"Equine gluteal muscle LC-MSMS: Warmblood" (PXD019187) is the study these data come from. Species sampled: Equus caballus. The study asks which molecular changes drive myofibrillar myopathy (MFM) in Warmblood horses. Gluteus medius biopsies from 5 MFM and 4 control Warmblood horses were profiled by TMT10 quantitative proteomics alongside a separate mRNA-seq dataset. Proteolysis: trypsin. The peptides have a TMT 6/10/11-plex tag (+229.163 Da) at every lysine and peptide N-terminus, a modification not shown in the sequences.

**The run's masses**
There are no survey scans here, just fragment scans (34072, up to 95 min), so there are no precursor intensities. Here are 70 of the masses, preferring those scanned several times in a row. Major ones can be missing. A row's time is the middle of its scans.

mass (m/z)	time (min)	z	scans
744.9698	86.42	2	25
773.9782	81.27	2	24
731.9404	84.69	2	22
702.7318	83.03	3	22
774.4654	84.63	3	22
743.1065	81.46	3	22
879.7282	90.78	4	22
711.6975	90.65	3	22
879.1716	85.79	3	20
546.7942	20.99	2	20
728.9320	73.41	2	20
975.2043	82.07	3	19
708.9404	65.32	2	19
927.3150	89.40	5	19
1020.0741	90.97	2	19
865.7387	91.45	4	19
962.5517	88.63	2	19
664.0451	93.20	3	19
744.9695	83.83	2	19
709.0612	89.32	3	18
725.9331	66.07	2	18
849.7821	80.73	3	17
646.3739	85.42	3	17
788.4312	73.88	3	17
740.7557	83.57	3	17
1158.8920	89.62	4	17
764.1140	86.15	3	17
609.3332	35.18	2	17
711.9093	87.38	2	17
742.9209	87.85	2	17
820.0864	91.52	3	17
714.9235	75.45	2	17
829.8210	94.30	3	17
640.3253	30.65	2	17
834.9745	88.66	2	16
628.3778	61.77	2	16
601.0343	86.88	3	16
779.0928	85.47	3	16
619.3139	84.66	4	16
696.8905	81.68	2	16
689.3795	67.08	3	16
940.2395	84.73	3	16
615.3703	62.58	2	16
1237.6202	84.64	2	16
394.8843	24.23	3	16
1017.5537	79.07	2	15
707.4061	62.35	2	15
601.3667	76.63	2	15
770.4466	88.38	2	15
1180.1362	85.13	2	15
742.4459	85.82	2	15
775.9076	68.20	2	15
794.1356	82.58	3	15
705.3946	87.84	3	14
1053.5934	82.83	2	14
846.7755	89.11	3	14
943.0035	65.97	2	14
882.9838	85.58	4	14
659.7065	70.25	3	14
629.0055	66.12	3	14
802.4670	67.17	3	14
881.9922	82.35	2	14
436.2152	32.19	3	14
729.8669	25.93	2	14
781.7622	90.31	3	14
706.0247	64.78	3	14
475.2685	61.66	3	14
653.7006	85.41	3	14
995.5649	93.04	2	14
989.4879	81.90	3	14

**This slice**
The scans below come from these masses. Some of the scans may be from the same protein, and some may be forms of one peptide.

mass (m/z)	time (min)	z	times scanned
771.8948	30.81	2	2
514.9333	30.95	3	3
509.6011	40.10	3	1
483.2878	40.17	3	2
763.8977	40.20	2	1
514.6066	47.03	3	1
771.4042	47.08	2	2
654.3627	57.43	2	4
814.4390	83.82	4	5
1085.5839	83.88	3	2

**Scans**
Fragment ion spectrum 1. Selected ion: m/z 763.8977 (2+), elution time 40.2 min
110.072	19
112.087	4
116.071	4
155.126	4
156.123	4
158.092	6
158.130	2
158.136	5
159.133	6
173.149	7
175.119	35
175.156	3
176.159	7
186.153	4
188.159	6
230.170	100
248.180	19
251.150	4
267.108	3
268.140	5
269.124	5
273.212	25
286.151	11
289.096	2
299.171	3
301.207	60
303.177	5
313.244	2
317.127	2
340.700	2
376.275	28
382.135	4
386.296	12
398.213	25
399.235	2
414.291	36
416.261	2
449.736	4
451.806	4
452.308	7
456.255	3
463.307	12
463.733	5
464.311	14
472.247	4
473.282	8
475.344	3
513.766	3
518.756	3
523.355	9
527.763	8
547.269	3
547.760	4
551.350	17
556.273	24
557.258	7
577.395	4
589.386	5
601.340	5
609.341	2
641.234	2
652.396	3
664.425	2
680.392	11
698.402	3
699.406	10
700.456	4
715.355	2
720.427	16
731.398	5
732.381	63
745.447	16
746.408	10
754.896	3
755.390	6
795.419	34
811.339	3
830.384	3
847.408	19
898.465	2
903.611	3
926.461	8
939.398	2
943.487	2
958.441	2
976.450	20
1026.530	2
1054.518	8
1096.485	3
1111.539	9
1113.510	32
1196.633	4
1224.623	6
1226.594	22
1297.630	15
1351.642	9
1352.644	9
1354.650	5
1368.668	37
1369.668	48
Sequence: ALHEDMQGLQR (prob. 0.99)
Protein: Smoothelin like 2 (SMTNL2, A0A3Q2H2M7)
Identified fragments: 110.072: H immonium, 112.087: R-NH3 immonium, 158.092: y1-NH3, 175.119: y1, 230.170: cleaved tag, 251.150: LH internal, 267.108: HE internal, 273.212: a1, 286.151: y2-NH3, 299.171: QGL internal, 301.207: b1, 303.177: y2, 317.127: MQG internal, 382.135: HED internal, 386.296: a2, 398.213: b5 2+, 399.235: y3-NH3, 414.291: b2, 416.261: y3, 456.255: y4-NH3, 463.733: b6 2+, 473.282: y4, 518.756: b7-H2O 2+, 523.355: a3, 527.763: b7 2+, 547.269: b8-H2O 2+, 547.760: b8-NH3 2+, 551.350: b3, 556.273: b8 2+, 557.258: y9 2+, 601.340: y5, 652.396: a4, 680.392: b4, 715.355: y6-NH3, 732.381: y6, 754.896: p-H2O 2+, 755.390: p-NH3 2+, 795.419: b5, 830.384: y7-NH3, 847.408: y7, 898.465: a6, 926.461: b6, 958.441: y8-H2O, 976.450: y8, 1054.518: b7, 1096.485: y9-NH3, 1111.539: b8, 1113.510: y9, 1196.633: a9, 1224.623: b9, 1226.594: y10

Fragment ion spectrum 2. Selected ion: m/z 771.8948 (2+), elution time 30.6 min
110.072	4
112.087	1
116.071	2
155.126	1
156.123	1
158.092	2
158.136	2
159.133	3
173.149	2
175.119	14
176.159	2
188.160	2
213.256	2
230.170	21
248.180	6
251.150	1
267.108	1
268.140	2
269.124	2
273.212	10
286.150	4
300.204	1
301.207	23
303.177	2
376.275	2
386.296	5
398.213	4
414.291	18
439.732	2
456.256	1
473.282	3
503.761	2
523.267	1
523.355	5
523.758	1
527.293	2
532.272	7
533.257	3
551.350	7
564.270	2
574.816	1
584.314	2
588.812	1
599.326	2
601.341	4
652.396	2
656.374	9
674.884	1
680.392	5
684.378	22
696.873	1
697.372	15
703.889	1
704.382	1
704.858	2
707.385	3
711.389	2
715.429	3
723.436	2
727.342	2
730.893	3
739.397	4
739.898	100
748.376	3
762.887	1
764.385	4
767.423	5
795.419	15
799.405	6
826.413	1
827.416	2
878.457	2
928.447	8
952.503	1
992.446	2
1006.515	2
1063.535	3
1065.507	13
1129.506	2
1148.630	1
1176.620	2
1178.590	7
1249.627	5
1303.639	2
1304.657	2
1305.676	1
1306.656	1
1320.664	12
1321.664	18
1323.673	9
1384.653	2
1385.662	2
Against scan 1, the neutral mass is about 15.99 Da heavier. The peaks in common include scan 1's b3, b4, b5, b5 2+, y1, y2, y4 and y5. Shifted by that mass, divided by the ion's charge: that scan's b8 2+ to 564.270, y6 to 748.376, y8 to 992.446, y9 to 1129.506.
Sequence: ALHEDM(ox)QGLQR (prob. 0.99)
Protein: Smoothelin like 2 (SMTNL2, A0A3Q2H2M7)
Identified fragments: 110.072: H immonium, 112.087: R-NH3 immonium, 158.092: y1-NH3, 175.119: y1, 230.170: cleaved tag, 273.212: a1, 286.150: y2-NH3, 301.207: b1, 303.177: y2, 386.296: a2, 398.213: b5 2+, 414.291: b2, 456.256: y4-NH3, 473.282: y4, 523.355: a3, 551.350: b3, 564.270: b8 2+, 584.314: y5-NH3, 601.341: y5, 652.396: a4, 680.392: b4, 684.378: y6-CH4SO, 739.898: p-CH4SO 2+, 748.376: y6, 762.887: p-H2O 2+, 767.423: a5, 795.419: b5, 799.405: y7-CH4SO, 878.457: b6-CH4SO, 928.447: y8-CH4SO, 992.446: y8, 1006.515: b7-CH4SO, 1063.535: b8-CH4SO, 1065.507: y9-CH4SO, 1129.506: y9, 1176.620: b9-CH4SO, 1178.590: y10-CH4SO

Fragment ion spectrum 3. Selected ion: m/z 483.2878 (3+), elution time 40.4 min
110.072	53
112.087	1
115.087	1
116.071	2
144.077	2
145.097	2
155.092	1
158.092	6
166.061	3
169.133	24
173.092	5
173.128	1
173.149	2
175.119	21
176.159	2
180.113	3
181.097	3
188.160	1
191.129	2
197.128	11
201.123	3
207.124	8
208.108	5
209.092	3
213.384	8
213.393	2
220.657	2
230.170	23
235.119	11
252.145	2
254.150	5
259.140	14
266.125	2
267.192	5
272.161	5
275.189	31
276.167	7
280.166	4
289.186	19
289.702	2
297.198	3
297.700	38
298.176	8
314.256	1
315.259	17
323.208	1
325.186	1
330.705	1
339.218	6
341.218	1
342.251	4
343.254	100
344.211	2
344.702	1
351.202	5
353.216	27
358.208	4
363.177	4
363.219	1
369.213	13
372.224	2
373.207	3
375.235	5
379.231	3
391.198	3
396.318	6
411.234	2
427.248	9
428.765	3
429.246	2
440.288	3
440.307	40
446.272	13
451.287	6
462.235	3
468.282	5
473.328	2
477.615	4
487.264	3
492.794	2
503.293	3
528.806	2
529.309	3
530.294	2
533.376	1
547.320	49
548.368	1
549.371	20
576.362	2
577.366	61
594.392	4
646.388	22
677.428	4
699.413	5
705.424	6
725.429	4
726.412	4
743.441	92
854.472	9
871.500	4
Sequence: LPHQPVTAVTR (prob. 0.99)
Protein: Smoothelin like 2 (SMTNL2, A0A3Q2H2M7)
Identified fragments: 110.072: H immonium, 112.087: R-NH3 immonium, 145.097: TA-CO internal, 158.092: y1-NH3, 169.133: PV-CO internal, 173.092: TA internal, 173.128: VT-CO internal, 175.119: y1, 197.128: PV internal, 201.123: VT internal, 207.124: PH-CO internal, 230.170: cleaved tag, 235.119: PH internal, 254.150: VTA-H2O internal, 259.140: y2-NH3, 266.125: HQ internal, 272.161: VTA internal, 276.167: y2, 280.166: PVT-H2O internal, 289.186: b3 2+, 298.176: PVT internal, 315.259: a1, 325.186: QPV internal, 343.254: b1, 344.211: b4-H2O 2+, 344.702: b4-NH3 2+, 353.216: b4 2+, 358.208: y3-NH3, 363.177: PHQ internal, 363.219: y7-H2O 2+, 369.213: PVTA internal, 372.224: y7 2+, 373.207: TAVT internal, 375.235: y3, 427.248: y8-H2O 2+, 429.246: y4-NH3, 440.307: b2, 446.272: y4, 468.282: PVTAV internal, 477.615: p-NH3 3+, 492.794: b7-H2O 2+, 528.806: b8-NH3 2+, 529.309: y5-H2O, 530.294: y5-NH3, 547.320: y5, 549.371: a3, 577.366: b3, 646.388: y6, 677.428: a4, 705.424: b4, 725.429: y7-H2O, 726.412: y7-NH3, 743.441: y7, 854.472: y8-NH3, 871.500: y8

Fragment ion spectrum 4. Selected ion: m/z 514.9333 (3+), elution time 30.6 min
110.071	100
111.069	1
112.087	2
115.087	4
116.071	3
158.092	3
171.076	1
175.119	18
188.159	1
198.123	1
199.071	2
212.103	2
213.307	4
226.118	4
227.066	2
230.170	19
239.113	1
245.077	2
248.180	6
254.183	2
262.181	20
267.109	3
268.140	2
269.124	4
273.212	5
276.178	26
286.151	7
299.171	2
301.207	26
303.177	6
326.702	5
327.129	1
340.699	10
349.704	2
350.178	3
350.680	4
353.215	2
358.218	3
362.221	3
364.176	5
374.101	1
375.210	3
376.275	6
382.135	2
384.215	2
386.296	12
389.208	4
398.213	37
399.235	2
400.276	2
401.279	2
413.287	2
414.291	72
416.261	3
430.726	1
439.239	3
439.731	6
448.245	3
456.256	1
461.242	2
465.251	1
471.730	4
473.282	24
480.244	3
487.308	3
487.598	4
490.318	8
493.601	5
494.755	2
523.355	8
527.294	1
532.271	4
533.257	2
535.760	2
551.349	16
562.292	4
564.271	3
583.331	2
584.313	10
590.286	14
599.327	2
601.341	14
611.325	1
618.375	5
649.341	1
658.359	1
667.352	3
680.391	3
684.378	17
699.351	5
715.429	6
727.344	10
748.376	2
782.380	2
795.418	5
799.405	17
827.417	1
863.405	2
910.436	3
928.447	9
The same neutral mass as scan 2, in a different charge state and at about the same time. Recurring here: scan 2's b5, b5 2+, b8 2+, y1, y2, y4, y5 and y6.
Sequence: ALHEDM(ox)QGLQR (prob. 0.99)
Protein: Smoothelin like 2 (SMTNL2, A0A3Q2H2M7)
Identified fragments: 110.071: H immonium, 112.087: R-NH3 immonium, 158.092: y1-NH3, 175.119: y1, 227.066: ED-H2O internal, 230.170: cleaved tag, 239.113: HE-CO internal, 245.077: ED internal, 267.109: HE internal, 273.212: a1, 276.178: b3 2+, 286.151: y2-NH3, 299.171: QGL internal, 301.207: b1, 303.177: y2, 340.699: b4 2+, 382.135: HED internal, 386.296: a2, 389.208: b5-H2O 2+, 398.213: b5 2+, 399.235: y3-NH3, 414.291: b2, 416.261: y3, 456.256: y4-NH3, 471.730: b6 2+, 473.282: y4, 493.601: p-CH4SO 3+, 523.355: a3, 535.760: b7 2+, 551.349: b3, 564.271: b8 2+, 584.313: y5-NH3, 601.341: y5, 680.391: b4, 684.378: y6-CH4SO, 748.376: y6, 795.418: b5, 799.405: y7-CH4SO, 863.405: y7, 928.447: y8-CH4SO

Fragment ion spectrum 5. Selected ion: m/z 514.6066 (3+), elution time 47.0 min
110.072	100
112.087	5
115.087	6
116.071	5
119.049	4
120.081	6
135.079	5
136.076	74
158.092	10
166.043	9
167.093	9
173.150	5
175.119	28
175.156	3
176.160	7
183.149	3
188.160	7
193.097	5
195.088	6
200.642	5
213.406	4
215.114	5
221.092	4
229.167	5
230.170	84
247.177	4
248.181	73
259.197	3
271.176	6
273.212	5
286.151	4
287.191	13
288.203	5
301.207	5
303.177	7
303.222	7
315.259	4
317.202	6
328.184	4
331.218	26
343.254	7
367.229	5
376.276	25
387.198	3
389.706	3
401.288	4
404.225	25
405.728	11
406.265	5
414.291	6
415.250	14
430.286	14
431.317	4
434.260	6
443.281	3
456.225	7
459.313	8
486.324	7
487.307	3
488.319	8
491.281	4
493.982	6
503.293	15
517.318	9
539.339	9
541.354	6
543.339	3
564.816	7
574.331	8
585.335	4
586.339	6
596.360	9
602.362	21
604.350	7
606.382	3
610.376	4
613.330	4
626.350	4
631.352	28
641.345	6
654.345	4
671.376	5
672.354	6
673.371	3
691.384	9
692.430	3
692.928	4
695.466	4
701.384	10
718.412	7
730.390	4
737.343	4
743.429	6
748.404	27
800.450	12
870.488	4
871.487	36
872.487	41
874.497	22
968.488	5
Sequence: SLSSSGYGAVTAGR (prob. 0.99)
Protein: Smoothelin like 2 (SMTNL2, A0A3Q2H2M7)
Identified fragments: 112.087: R-NH3 immonium, 136.076: Y immonium, 158.092: y1-NH3, 175.119: y1, 215.114: y2-NH3, 230.170: cleaved tag, 286.151: y3-NH3, 303.177: y3, 317.202: b1, 387.198: y4-NH3, 404.225: y4, 430.286: b2, 503.293: y5, 517.318: b3, 574.331: y6, 586.339: b4-H2O, 604.350: b4, 631.352: y7, 673.371: b5-H2O, 691.384: b5, 730.390: b6-H2O, 748.404: b6, 968.488: b8

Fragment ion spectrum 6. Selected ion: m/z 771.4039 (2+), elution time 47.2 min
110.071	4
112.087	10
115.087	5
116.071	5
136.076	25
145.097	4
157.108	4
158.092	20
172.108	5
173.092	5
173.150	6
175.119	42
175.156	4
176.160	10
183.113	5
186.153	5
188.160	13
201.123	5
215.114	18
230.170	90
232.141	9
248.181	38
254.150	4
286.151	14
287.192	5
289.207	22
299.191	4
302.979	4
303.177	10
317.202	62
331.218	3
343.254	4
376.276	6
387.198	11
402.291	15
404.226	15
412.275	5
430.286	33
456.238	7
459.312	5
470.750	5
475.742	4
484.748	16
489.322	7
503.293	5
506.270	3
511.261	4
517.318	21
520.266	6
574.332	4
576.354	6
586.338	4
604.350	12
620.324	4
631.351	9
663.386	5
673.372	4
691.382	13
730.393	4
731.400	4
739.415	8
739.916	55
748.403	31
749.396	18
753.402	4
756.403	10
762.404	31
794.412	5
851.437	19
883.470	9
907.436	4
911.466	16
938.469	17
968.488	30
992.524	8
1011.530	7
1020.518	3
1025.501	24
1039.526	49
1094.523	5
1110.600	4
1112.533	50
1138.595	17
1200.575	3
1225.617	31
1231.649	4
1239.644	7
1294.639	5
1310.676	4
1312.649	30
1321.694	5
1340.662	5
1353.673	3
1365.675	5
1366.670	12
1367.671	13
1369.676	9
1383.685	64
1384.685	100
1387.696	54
Same neutral mass as scan 5, at another charge and at about the same time. Shared peaks include that scan's b6, b8, y1, y3, y4, y5, y6 and y7.
Sequence: SLSSSGYGAVTAGR (prob. 0.99)
Protein: Smoothelin like 2 (SMTNL2, A0A3Q2H2M7)
Identified fragments: 112.087: R-NH3 immonium, 136.076: Y immonium, 145.097: TA-CO internal, 157.108: y1-H2O, 158.092: y1-NH3, 173.092: TA internal, 175.119: y1, 183.113: LS-H2O internal, 201.123: LS internal, 215.114: y2-NH3, 230.170: cleaved tag, 232.141: y2, 286.151: y3-NH3, 289.207: a1, 303.177: y3, 317.202: b1, 387.198: y4-NH3, 402.291: a2, 404.226: y4, 412.275: b2-H2O, 430.286: b2, 489.322: a3, 503.293: y5, 517.318: b3, 574.332: y6, 576.354: a4, 586.338: b4-H2O, 604.350: b4, 631.351: y7, 663.386: a5, 673.372: b5-H2O, 691.382: b5, 730.393: b6-H2O, 748.403: b6, 762.404: p-H2O 2+, 794.412: y8, 851.437: y9, 883.470: a7, 911.466: b7, 938.469: y10, 968.488: b8, 1011.530: a9, 1025.501: y11, 1039.526: b9, 1094.523: y12-H2O, 1110.600: a10, 1112.533: y12, 1138.595: b10, 1225.617: y13, 1239.644: b11, 1310.676: b12

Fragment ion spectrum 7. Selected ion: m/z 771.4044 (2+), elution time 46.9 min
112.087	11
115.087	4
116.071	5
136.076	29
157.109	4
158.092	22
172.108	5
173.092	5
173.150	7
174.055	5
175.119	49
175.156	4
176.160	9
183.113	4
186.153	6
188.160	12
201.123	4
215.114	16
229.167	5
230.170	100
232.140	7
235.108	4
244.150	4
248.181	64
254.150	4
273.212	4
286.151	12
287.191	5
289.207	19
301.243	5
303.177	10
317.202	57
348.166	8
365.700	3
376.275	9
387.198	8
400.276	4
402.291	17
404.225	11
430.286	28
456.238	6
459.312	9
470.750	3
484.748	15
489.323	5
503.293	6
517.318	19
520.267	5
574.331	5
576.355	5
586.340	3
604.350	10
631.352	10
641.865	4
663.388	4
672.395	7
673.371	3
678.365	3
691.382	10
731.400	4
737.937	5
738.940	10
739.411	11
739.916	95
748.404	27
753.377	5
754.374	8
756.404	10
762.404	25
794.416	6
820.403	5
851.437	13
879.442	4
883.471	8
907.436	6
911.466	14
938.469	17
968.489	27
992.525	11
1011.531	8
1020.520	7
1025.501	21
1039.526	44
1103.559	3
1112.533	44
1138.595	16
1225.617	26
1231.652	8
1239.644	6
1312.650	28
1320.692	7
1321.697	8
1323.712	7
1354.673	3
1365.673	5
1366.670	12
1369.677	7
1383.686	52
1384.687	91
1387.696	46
The same precursor as scan 6 and at about the same time. Shared peaks include scan 6's y6, y7, y8, y9, y10, y11, y12 and y13.
Sequence: SLSSSGYGAVTAGR (prob. 0.99)
Protein: Smoothelin like 2 (SMTNL2, A0A3Q2H2M7)
Identified fragments: 112.087: R-NH3 immonium, 136.076: Y immonium, 157.109: y1-H2O, 158.092: y1-NH3, 173.092: TA internal, 175.119: y1, 183.113: LS-H2O internal, 201.123: LS internal, 215.114: y2-NH3, 230.170: cleaved tag, 232.140: y2, 286.151: y3-NH3, 289.207: a1, 303.177: y3, 317.202: b1, 387.198: y4-NH3, 402.291: a2, 404.225: y4, 430.286: b2, 489.323: a3, 503.293: y5, 517.318: b3, 574.331: y6, 576.355: a4, 586.340: b4-H2O, 604.350: b4, 631.352: y7, 663.388: a5, 673.371: b5-H2O, 691.382: b5, 748.404: b6, 762.404: p-H2O 2+, 794.416: y8, 851.437: y9, 883.471: a7, 911.466: b7, 938.469: y10, 968.489: b8, 1011.531: a9, 1025.501: y11, 1039.526: b9, 1112.533: y12, 1138.595: b10, 1225.617: y13, 1239.644: b11

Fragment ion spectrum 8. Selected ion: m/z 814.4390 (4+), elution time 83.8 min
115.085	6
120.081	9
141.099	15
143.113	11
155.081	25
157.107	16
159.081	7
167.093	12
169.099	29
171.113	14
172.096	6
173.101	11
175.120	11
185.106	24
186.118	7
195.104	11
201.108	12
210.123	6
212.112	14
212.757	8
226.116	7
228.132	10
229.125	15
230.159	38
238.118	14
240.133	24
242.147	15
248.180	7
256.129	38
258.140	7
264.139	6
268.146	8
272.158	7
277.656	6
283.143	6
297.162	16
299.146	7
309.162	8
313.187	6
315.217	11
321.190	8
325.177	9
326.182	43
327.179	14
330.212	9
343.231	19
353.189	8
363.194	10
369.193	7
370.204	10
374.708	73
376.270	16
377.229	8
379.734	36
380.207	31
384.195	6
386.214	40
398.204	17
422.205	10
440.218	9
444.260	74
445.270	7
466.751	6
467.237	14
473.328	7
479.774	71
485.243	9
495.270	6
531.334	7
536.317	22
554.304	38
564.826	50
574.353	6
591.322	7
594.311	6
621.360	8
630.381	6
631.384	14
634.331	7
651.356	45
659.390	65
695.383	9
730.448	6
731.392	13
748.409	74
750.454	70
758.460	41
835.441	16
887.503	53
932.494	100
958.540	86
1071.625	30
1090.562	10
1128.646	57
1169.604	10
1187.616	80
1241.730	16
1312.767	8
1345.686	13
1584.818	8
Sequence: LTSQVEALGLATGLSPAAGTPGTPSPPPAPGGR (prob. 0.99)
Protein: Smoothelin like 2 (SMTNL2, A0A3Q2H2M7)
Identified fragments: 155.081: PG internal, 157.107: y1-H2O, 169.099: PA internal, 171.113: LG internal, 175.120: y1, 228.132: QV internal, 238.118: SPA-H2O internal, 240.133: PAA internal, 256.129: SPA internal, 272.158: TGL internal, 277.656: y6 2+, 326.182: y7 2+, 374.708: y8 2+, 386.214: y4, 398.204: PAAGT internal, 466.751: y10 2+, 531.334: b3, 554.304: y6, 594.311: y13 2+, 634.331: y7-NH3, 651.356: y7, 659.390: b4, 748.409: y8, 758.460: b5, 835.441: y9, 887.503: b6, 932.494: y10, 958.540: b7, 1071.625: b8, 1090.562: y12, 1128.646: b9, 1169.604: y13-H2O, 1187.616: y13, 1241.730: b10, 1312.767: b11, 1345.686: y15, 1584.818: y18

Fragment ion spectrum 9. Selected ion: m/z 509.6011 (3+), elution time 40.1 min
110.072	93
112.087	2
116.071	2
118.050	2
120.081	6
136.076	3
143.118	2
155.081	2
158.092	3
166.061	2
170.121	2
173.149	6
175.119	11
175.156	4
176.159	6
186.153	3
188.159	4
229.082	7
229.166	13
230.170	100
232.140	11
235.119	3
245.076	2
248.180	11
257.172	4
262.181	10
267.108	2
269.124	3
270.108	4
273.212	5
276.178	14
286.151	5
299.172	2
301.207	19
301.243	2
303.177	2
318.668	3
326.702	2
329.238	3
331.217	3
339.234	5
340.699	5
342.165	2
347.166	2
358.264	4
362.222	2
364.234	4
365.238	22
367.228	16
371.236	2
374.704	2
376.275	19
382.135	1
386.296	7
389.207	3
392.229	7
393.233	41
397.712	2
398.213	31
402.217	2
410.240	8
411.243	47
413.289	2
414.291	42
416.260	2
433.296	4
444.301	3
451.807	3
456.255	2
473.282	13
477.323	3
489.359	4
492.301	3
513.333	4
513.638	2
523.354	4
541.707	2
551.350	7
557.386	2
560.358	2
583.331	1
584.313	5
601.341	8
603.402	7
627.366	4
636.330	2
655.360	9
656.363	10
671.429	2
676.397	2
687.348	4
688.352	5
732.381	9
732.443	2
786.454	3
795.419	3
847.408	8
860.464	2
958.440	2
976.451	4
Same neutral mass as scan 1, at another charge and at about the same time. Shared peaks include scan 1's y1, y2, y3, y4, y5, y6, y7 and y8.
Sequence: ALHEDMQGLQR (prob. 0.99)
Protein: Smoothelin like 2 (SMTNL2, A0A3Q2H2M7)
Identified fragments: 110.072: H immonium, 112.087: R-NH3 immonium, 158.092: y1-NH3, 175.119: y1, 230.170: cleaved tag, 273.212: a1, 276.178: b3 2+, 286.151: y2-NH3, 299.172: QGL internal, 301.207: b1, 303.177: y2, 340.699: b4 2+, 382.135: HED internal, 386.296: a2, 389.207: b5-H2O 2+, 398.213: b5 2+, 414.291: b2, 416.260: y3, 456.255: y4-NH3, 473.282: y4, 523.354: a3, 551.350: b3, 584.313: y5-NH3, 601.341: y5, 732.381: y6, 795.419: b5, 847.408: y7, 958.440: y8-H2O, 976.451: y8

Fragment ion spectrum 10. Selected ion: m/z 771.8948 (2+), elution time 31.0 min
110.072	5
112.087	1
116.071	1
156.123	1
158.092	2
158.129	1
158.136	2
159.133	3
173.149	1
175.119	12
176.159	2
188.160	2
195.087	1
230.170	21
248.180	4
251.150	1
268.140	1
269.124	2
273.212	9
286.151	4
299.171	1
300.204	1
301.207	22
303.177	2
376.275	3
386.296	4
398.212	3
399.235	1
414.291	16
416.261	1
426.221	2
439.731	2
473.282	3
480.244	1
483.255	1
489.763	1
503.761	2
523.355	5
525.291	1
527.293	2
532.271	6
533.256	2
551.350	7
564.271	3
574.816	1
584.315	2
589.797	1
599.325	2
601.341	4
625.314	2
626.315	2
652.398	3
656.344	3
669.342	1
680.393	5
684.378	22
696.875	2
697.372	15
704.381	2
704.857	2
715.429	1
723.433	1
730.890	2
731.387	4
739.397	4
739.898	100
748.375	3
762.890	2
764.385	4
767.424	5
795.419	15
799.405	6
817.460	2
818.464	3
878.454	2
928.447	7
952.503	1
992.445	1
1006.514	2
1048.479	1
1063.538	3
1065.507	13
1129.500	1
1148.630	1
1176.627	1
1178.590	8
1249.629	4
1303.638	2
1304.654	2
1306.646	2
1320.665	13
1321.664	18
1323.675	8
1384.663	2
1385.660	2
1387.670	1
Same precursor as scan 2 and at about the same time. Shared peaks include scan 2's b8 2+, y1, y2, y4, y5, y6, y8 and y9.
Sequence: ALHEDM(ox)QGLQR (prob. 0.99)
Protein: Smoothelin like 2 (SMTNL2, A0A3Q2H2M7)
Identified fragments: 110.072: H immonium, 112.087: R-NH3 immonium, 158.092: y1-NH3, 175.119: y1, 230.170: cleaved tag, 273.212: a1, 286.151: y2-NH3, 299.171: QGL internal, 301.207: b1, 303.177: y2, 386.296: a2, 398.212: b5 2+, 399.235: y3-NH3, 414.291: b2, 416.261: y3, 473.282: y4, 523.355: a3, 551.350: b3, 564.271: b8 2+, 584.315: y5-NH3, 601.341: y5, 652.398: a4, 680.393: b4, 684.378: y6-CH4SO, 739.898: p-CH4SO 2+, 748.375: y6, 762.890: p-H2O 2+, 767.424: a5, 795.419: b5, 799.405: y7-CH4SO, 878.454: b6-CH4SO, 928.447: y8-CH4SO, 992.445: y8, 1006.514: b7-CH4SO, 1063.538: b8-CH4SO, 1065.507: y9-CH4SO, 1129.500: y9, 1176.627: b9-CH4SO, 1178.590: y10-CH4SO

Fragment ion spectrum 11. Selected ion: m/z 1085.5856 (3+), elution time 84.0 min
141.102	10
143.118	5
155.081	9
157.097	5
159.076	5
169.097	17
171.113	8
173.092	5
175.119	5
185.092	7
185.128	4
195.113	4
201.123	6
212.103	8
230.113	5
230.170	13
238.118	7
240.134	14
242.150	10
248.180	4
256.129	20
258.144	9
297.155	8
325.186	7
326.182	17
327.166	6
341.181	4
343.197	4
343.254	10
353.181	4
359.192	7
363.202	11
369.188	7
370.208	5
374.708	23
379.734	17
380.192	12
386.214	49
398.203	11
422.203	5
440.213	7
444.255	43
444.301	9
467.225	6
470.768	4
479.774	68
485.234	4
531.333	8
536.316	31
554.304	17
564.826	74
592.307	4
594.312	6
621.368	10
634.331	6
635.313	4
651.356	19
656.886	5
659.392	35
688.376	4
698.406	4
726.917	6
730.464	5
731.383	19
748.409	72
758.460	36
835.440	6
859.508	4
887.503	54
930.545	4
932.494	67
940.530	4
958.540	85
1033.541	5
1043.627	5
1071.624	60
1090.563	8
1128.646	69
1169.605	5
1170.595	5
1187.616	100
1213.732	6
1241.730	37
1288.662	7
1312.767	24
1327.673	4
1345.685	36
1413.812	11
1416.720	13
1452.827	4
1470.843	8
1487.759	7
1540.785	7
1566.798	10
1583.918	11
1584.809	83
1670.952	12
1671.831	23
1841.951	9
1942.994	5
The same neutral mass as scan 8, at another charge and at about the same time. The peaks in common include that scan's y8 2+, y9, y10, y12, y13, y13 2+, y15 and y18.
Sequence: LTSQVEALGLATGLSPAAGTPGTPSPPPAPGGR (prob. 0.99)
Protein: Smoothelin like 2 (SMTNL2, A0A3Q2H2M7)
Identified fragments: 141.102: PA-CO internal, 143.118: LG-CO internal, 155.081: PG internal, 157.097: SP-CO internal, 159.076: TG internal, 169.097: PA internal, 171.113: LG internal, 173.092: AT internal, 175.119: y1, 185.092: SP internal, 185.128: AL internal, 195.113: PP internal, 201.123: LS internal, 212.103: PGG internal, 230.113: ATG internal, 230.170: cleaved tag, 238.118: SPA-H2O internal, 240.134: PAA internal, 242.150: ALG internal, 256.129: SPA internal, 258.144: GLS internal, 297.155: PAAG internal, 326.182: y7 2+, 327.166: SPAA internal, 343.197: GLAT internal, 343.254: b1, 353.181: PGTP internal, 359.192: TGLS internal, 363.202: PPPA internal, 369.188: y4-NH3, 374.708: y8 2+, 380.192: PAPGG internal, 386.214: y4, 398.203: PAAGT internal, 440.213: PGTPS internal, 444.301: b2, 531.333: b3, 554.304: y6, 594.312: y13 2+, 634.331: y7-NH3, 651.356: y7, 659.392: b4, 730.464: a5, 731.383: y8-NH3, 748.409: y8, 758.460: b5, 835.440: y9, 859.508: a6, 887.503: b6, 930.545: a7, 932.494: y10, 940.530: b7-H2O, 958.540: b7, 1033.541: y11, 1043.627: a8, 1071.624: b8, 1090.563: y12, 1128.646: b9, 1169.605: y13-H2O, 1170.595: y13-NH3, 1187.616: y13, 1213.732: a10, 1241.730: b10, 1288.662: y14, 1312.767: b11, 1327.673: y15-H2O, 1345.685: y15, 1413.812: b12, 1416.720: y16, 1452.827: b13-H2O, 1470.843: b13, 1487.759: y17, 1566.798: y18-H2O, 1583.918: b14, 1584.809: y18, 1670.952: b15, 1671.831: y19, 1841.951: y21, 1942.994: y22

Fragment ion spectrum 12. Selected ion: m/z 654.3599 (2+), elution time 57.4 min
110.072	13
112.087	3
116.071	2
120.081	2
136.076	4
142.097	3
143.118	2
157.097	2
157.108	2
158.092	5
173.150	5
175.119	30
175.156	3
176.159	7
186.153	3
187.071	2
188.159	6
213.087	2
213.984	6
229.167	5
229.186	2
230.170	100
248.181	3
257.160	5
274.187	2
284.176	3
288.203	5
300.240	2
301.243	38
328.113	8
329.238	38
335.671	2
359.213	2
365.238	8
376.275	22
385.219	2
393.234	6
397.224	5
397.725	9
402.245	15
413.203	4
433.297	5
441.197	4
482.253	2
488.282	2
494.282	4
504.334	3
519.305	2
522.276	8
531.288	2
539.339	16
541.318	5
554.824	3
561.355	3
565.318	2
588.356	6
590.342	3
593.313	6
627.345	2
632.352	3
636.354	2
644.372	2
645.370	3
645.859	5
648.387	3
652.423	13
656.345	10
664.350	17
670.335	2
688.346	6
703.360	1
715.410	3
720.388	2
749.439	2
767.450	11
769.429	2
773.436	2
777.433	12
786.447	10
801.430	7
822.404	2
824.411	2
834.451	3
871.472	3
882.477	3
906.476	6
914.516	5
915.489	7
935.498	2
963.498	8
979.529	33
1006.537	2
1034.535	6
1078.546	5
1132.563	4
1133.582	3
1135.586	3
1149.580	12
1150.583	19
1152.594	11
Sequence: YEAALEGAVR (prob. 0.99)
Protein: Smoothelin like 2 (SMTNL2, A0A3Q2H2M7)
Identified fragments: 112.087: R-NH3 immonium, 136.076: Y immonium, 157.108: y1-H2O, 158.092: y1-NH3, 175.119: y1, 230.170: cleaved tag, 257.160: y2-NH3, 274.187: y2, 365.238: a1, 385.219: y4-NH3, 393.234: b1, 402.245: y4, 494.282: a2, 522.276: b2, 531.288: y5, 565.318: a3, 593.313: b3, 627.345: y6-NH3, 636.354: a4, 644.372: y6, 664.350: b4, 715.410: y7, 749.439: a5, 777.433: b5, 786.447: y8, 906.476: b6, 915.489: y9, 935.498: a7, 963.498: b7, 1006.537: a8, 1034.535: b8

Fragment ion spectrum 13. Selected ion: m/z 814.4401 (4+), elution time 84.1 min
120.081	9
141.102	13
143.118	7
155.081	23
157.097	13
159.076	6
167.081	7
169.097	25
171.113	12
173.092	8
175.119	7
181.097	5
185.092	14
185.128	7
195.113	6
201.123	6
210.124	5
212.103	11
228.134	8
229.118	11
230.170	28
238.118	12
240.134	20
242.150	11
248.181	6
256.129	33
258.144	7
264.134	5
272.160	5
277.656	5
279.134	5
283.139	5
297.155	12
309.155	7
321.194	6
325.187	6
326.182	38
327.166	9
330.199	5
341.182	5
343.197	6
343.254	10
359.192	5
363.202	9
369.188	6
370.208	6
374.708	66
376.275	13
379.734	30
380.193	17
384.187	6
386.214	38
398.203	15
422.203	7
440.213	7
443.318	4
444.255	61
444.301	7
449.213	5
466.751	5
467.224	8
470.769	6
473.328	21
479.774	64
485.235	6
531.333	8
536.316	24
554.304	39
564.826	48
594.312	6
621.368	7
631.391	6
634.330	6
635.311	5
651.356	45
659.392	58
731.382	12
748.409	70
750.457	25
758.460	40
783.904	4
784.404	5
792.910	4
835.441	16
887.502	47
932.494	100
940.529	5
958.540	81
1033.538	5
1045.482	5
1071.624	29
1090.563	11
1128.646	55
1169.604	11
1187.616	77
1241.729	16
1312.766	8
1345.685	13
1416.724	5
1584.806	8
Same neutral mass as scan 11, at another charge and at about the same time. The peaks in common include scan 11's y10, y11, y12, y13, y13 2+, y15, y16 and y18.
Sequence: LTSQVEALGLATGLSPAAGTPGTPSPPPAPGGR (prob. 0.99)
Protein: Smoothelin like 2 (SMTNL2, A0A3Q2H2M7)
Identified fragments: 141.102: PA-CO internal, 143.118: LG-CO internal, 155.081: PG internal, 157.097: SP-CO internal, 159.076: TG internal, 167.081: SP-H2O internal, 169.097: PA internal, 171.113: LG internal, 173.092: AT internal, 175.119: y1, 185.092: SP internal, 185.128: AL internal, 195.113: PP internal, 201.123: LS internal, 212.103: PGG internal, 228.134: QV internal, 229.118: VE internal, 230.170: cleaved tag, 238.118: SPA-H2O internal, 240.134: PAA internal, 242.150: ALG internal, 256.129: SPA internal, 258.144: GLS internal, 272.160: TGL internal, 277.656: y6 2+, 283.139: APGG internal, 297.155: PAAG internal, 326.182: y7 2+, 327.166: SPAA internal, 343.197: GLAT internal, 343.254: b1, 359.192: TGLS internal, 363.202: PPPA internal, 369.188: y4-NH3, 374.708: y8 2+, 380.193: PAPGG internal, 386.214: y4, 398.203: PAAGT internal, 440.213: PGTPS internal, 444.301: b2, 466.751: y10 2+, 531.333: b3, 554.304: y6, 594.312: y13 2+, 634.330: y7-NH3, 651.356: y7, 659.392: b4, 731.382: y8-NH3, 748.409: y8, 758.460: b5, 783.904: y18-H2O 2+, 784.404: y18-NH3 2+, 792.910: y18 2+, 835.441: y9, 887.502: b6, 932.494: y10, 940.529: b7-H2O, 958.540: b7, 1033.538: y11, 1071.624: b8, 1090.563: y12, 1128.646: b9, 1169.604: y13-H2O, 1187.616: y13, 1241.729: b10, 1312.766: b11, 1345.685: y15, 1416.724: y16, 1584.806: y18

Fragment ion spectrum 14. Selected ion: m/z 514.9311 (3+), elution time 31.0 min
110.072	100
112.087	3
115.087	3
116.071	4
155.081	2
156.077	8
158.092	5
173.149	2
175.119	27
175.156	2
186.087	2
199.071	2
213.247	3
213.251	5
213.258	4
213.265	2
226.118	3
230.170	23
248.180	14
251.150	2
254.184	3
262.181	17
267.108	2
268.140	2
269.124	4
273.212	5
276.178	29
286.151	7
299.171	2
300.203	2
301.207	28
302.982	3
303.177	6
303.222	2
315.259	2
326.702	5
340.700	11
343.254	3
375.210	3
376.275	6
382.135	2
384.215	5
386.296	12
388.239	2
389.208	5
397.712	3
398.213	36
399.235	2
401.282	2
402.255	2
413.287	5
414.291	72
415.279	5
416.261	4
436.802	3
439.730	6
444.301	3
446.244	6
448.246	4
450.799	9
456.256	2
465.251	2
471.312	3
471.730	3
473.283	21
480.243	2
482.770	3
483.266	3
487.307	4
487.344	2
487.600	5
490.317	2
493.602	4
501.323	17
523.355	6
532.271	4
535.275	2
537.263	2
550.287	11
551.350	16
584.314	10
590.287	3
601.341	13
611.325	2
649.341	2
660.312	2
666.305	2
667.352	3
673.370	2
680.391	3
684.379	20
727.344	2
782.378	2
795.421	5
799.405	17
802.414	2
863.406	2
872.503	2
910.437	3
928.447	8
The same neutral mass as scan 2, at another charge and at about the same time. The peaks in common include that scan's b3, b4, b5, b5 2+, y1, y2, y4 and y5.
Sequence: ALHEDM(ox)QGLQR (prob. 0.99)
Protein: Smoothelin like 2 (SMTNL2, A0A3Q2H2M7)
Identified fragments: 110.072: H immonium, 112.087: R-NH3 immonium, 158.092: y1-NH3, 175.119: y1, 186.087: QG internal, 230.170: cleaved tag, 251.150: LH internal, 267.108: HE internal, 273.212: a1, 276.178: b3 2+, 286.151: y2-NH3, 299.171: QGL internal, 301.207: b1, 303.177: y2, 340.700: b4 2+, 382.135: HED internal, 386.296: a2, 389.208: b5-H2O 2+, 398.213: b5 2+, 399.235: y3-NH3, 414.291: b2, 416.261: y3, 456.256: y4-NH3, 471.730: b6 2+, 473.283: y4, 493.602: p-CH4SO 3+, 523.355: a3, 551.350: b3, 584.314: y5-NH3, 601.341: y5, 680.391: b4, 684.379: y6-CH4SO, 795.421: b5, 799.405: y7-CH4SO, 863.406: y7, 928.447: y8-CH4SO

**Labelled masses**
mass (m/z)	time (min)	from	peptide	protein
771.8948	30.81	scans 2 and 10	ALHEDM(ox)QGLQR	SMTNL2
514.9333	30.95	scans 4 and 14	ALHEDM(ox)QGLQR	SMTNL2
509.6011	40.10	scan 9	ALHEDMQGLQR	SMTNL2
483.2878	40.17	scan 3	LPHQPVTAVTR	SMTNL2
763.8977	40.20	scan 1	ALHEDMQGLQR	SMTNL2
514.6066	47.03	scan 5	SLSSSGYGAVTAGR	SMTNL2
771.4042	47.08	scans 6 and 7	SLSSSGYGAVTAGR	SMTNL2
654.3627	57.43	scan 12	YEAALEGAVR	SMTNL2
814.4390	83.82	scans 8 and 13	LTSQVEALGLATGLSPAAGTPGTPSPPPAPGGR	SMTNL2
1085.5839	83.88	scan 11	LTSQVEALGLATGLSPAAGTPGTPSPPPAPGGR	SMTNL2

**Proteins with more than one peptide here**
- Scans 1, 2, 3, 4, 5, 6, 7, 8, 9, 10, 11, 12, 13 and 14: 5 peptides of Smoothelin like 2 (SMTNL2, A0A3Q2H2M7). These scans cover residues 20-40, 77-109, 193-203 and 252-265 of its 460 residues.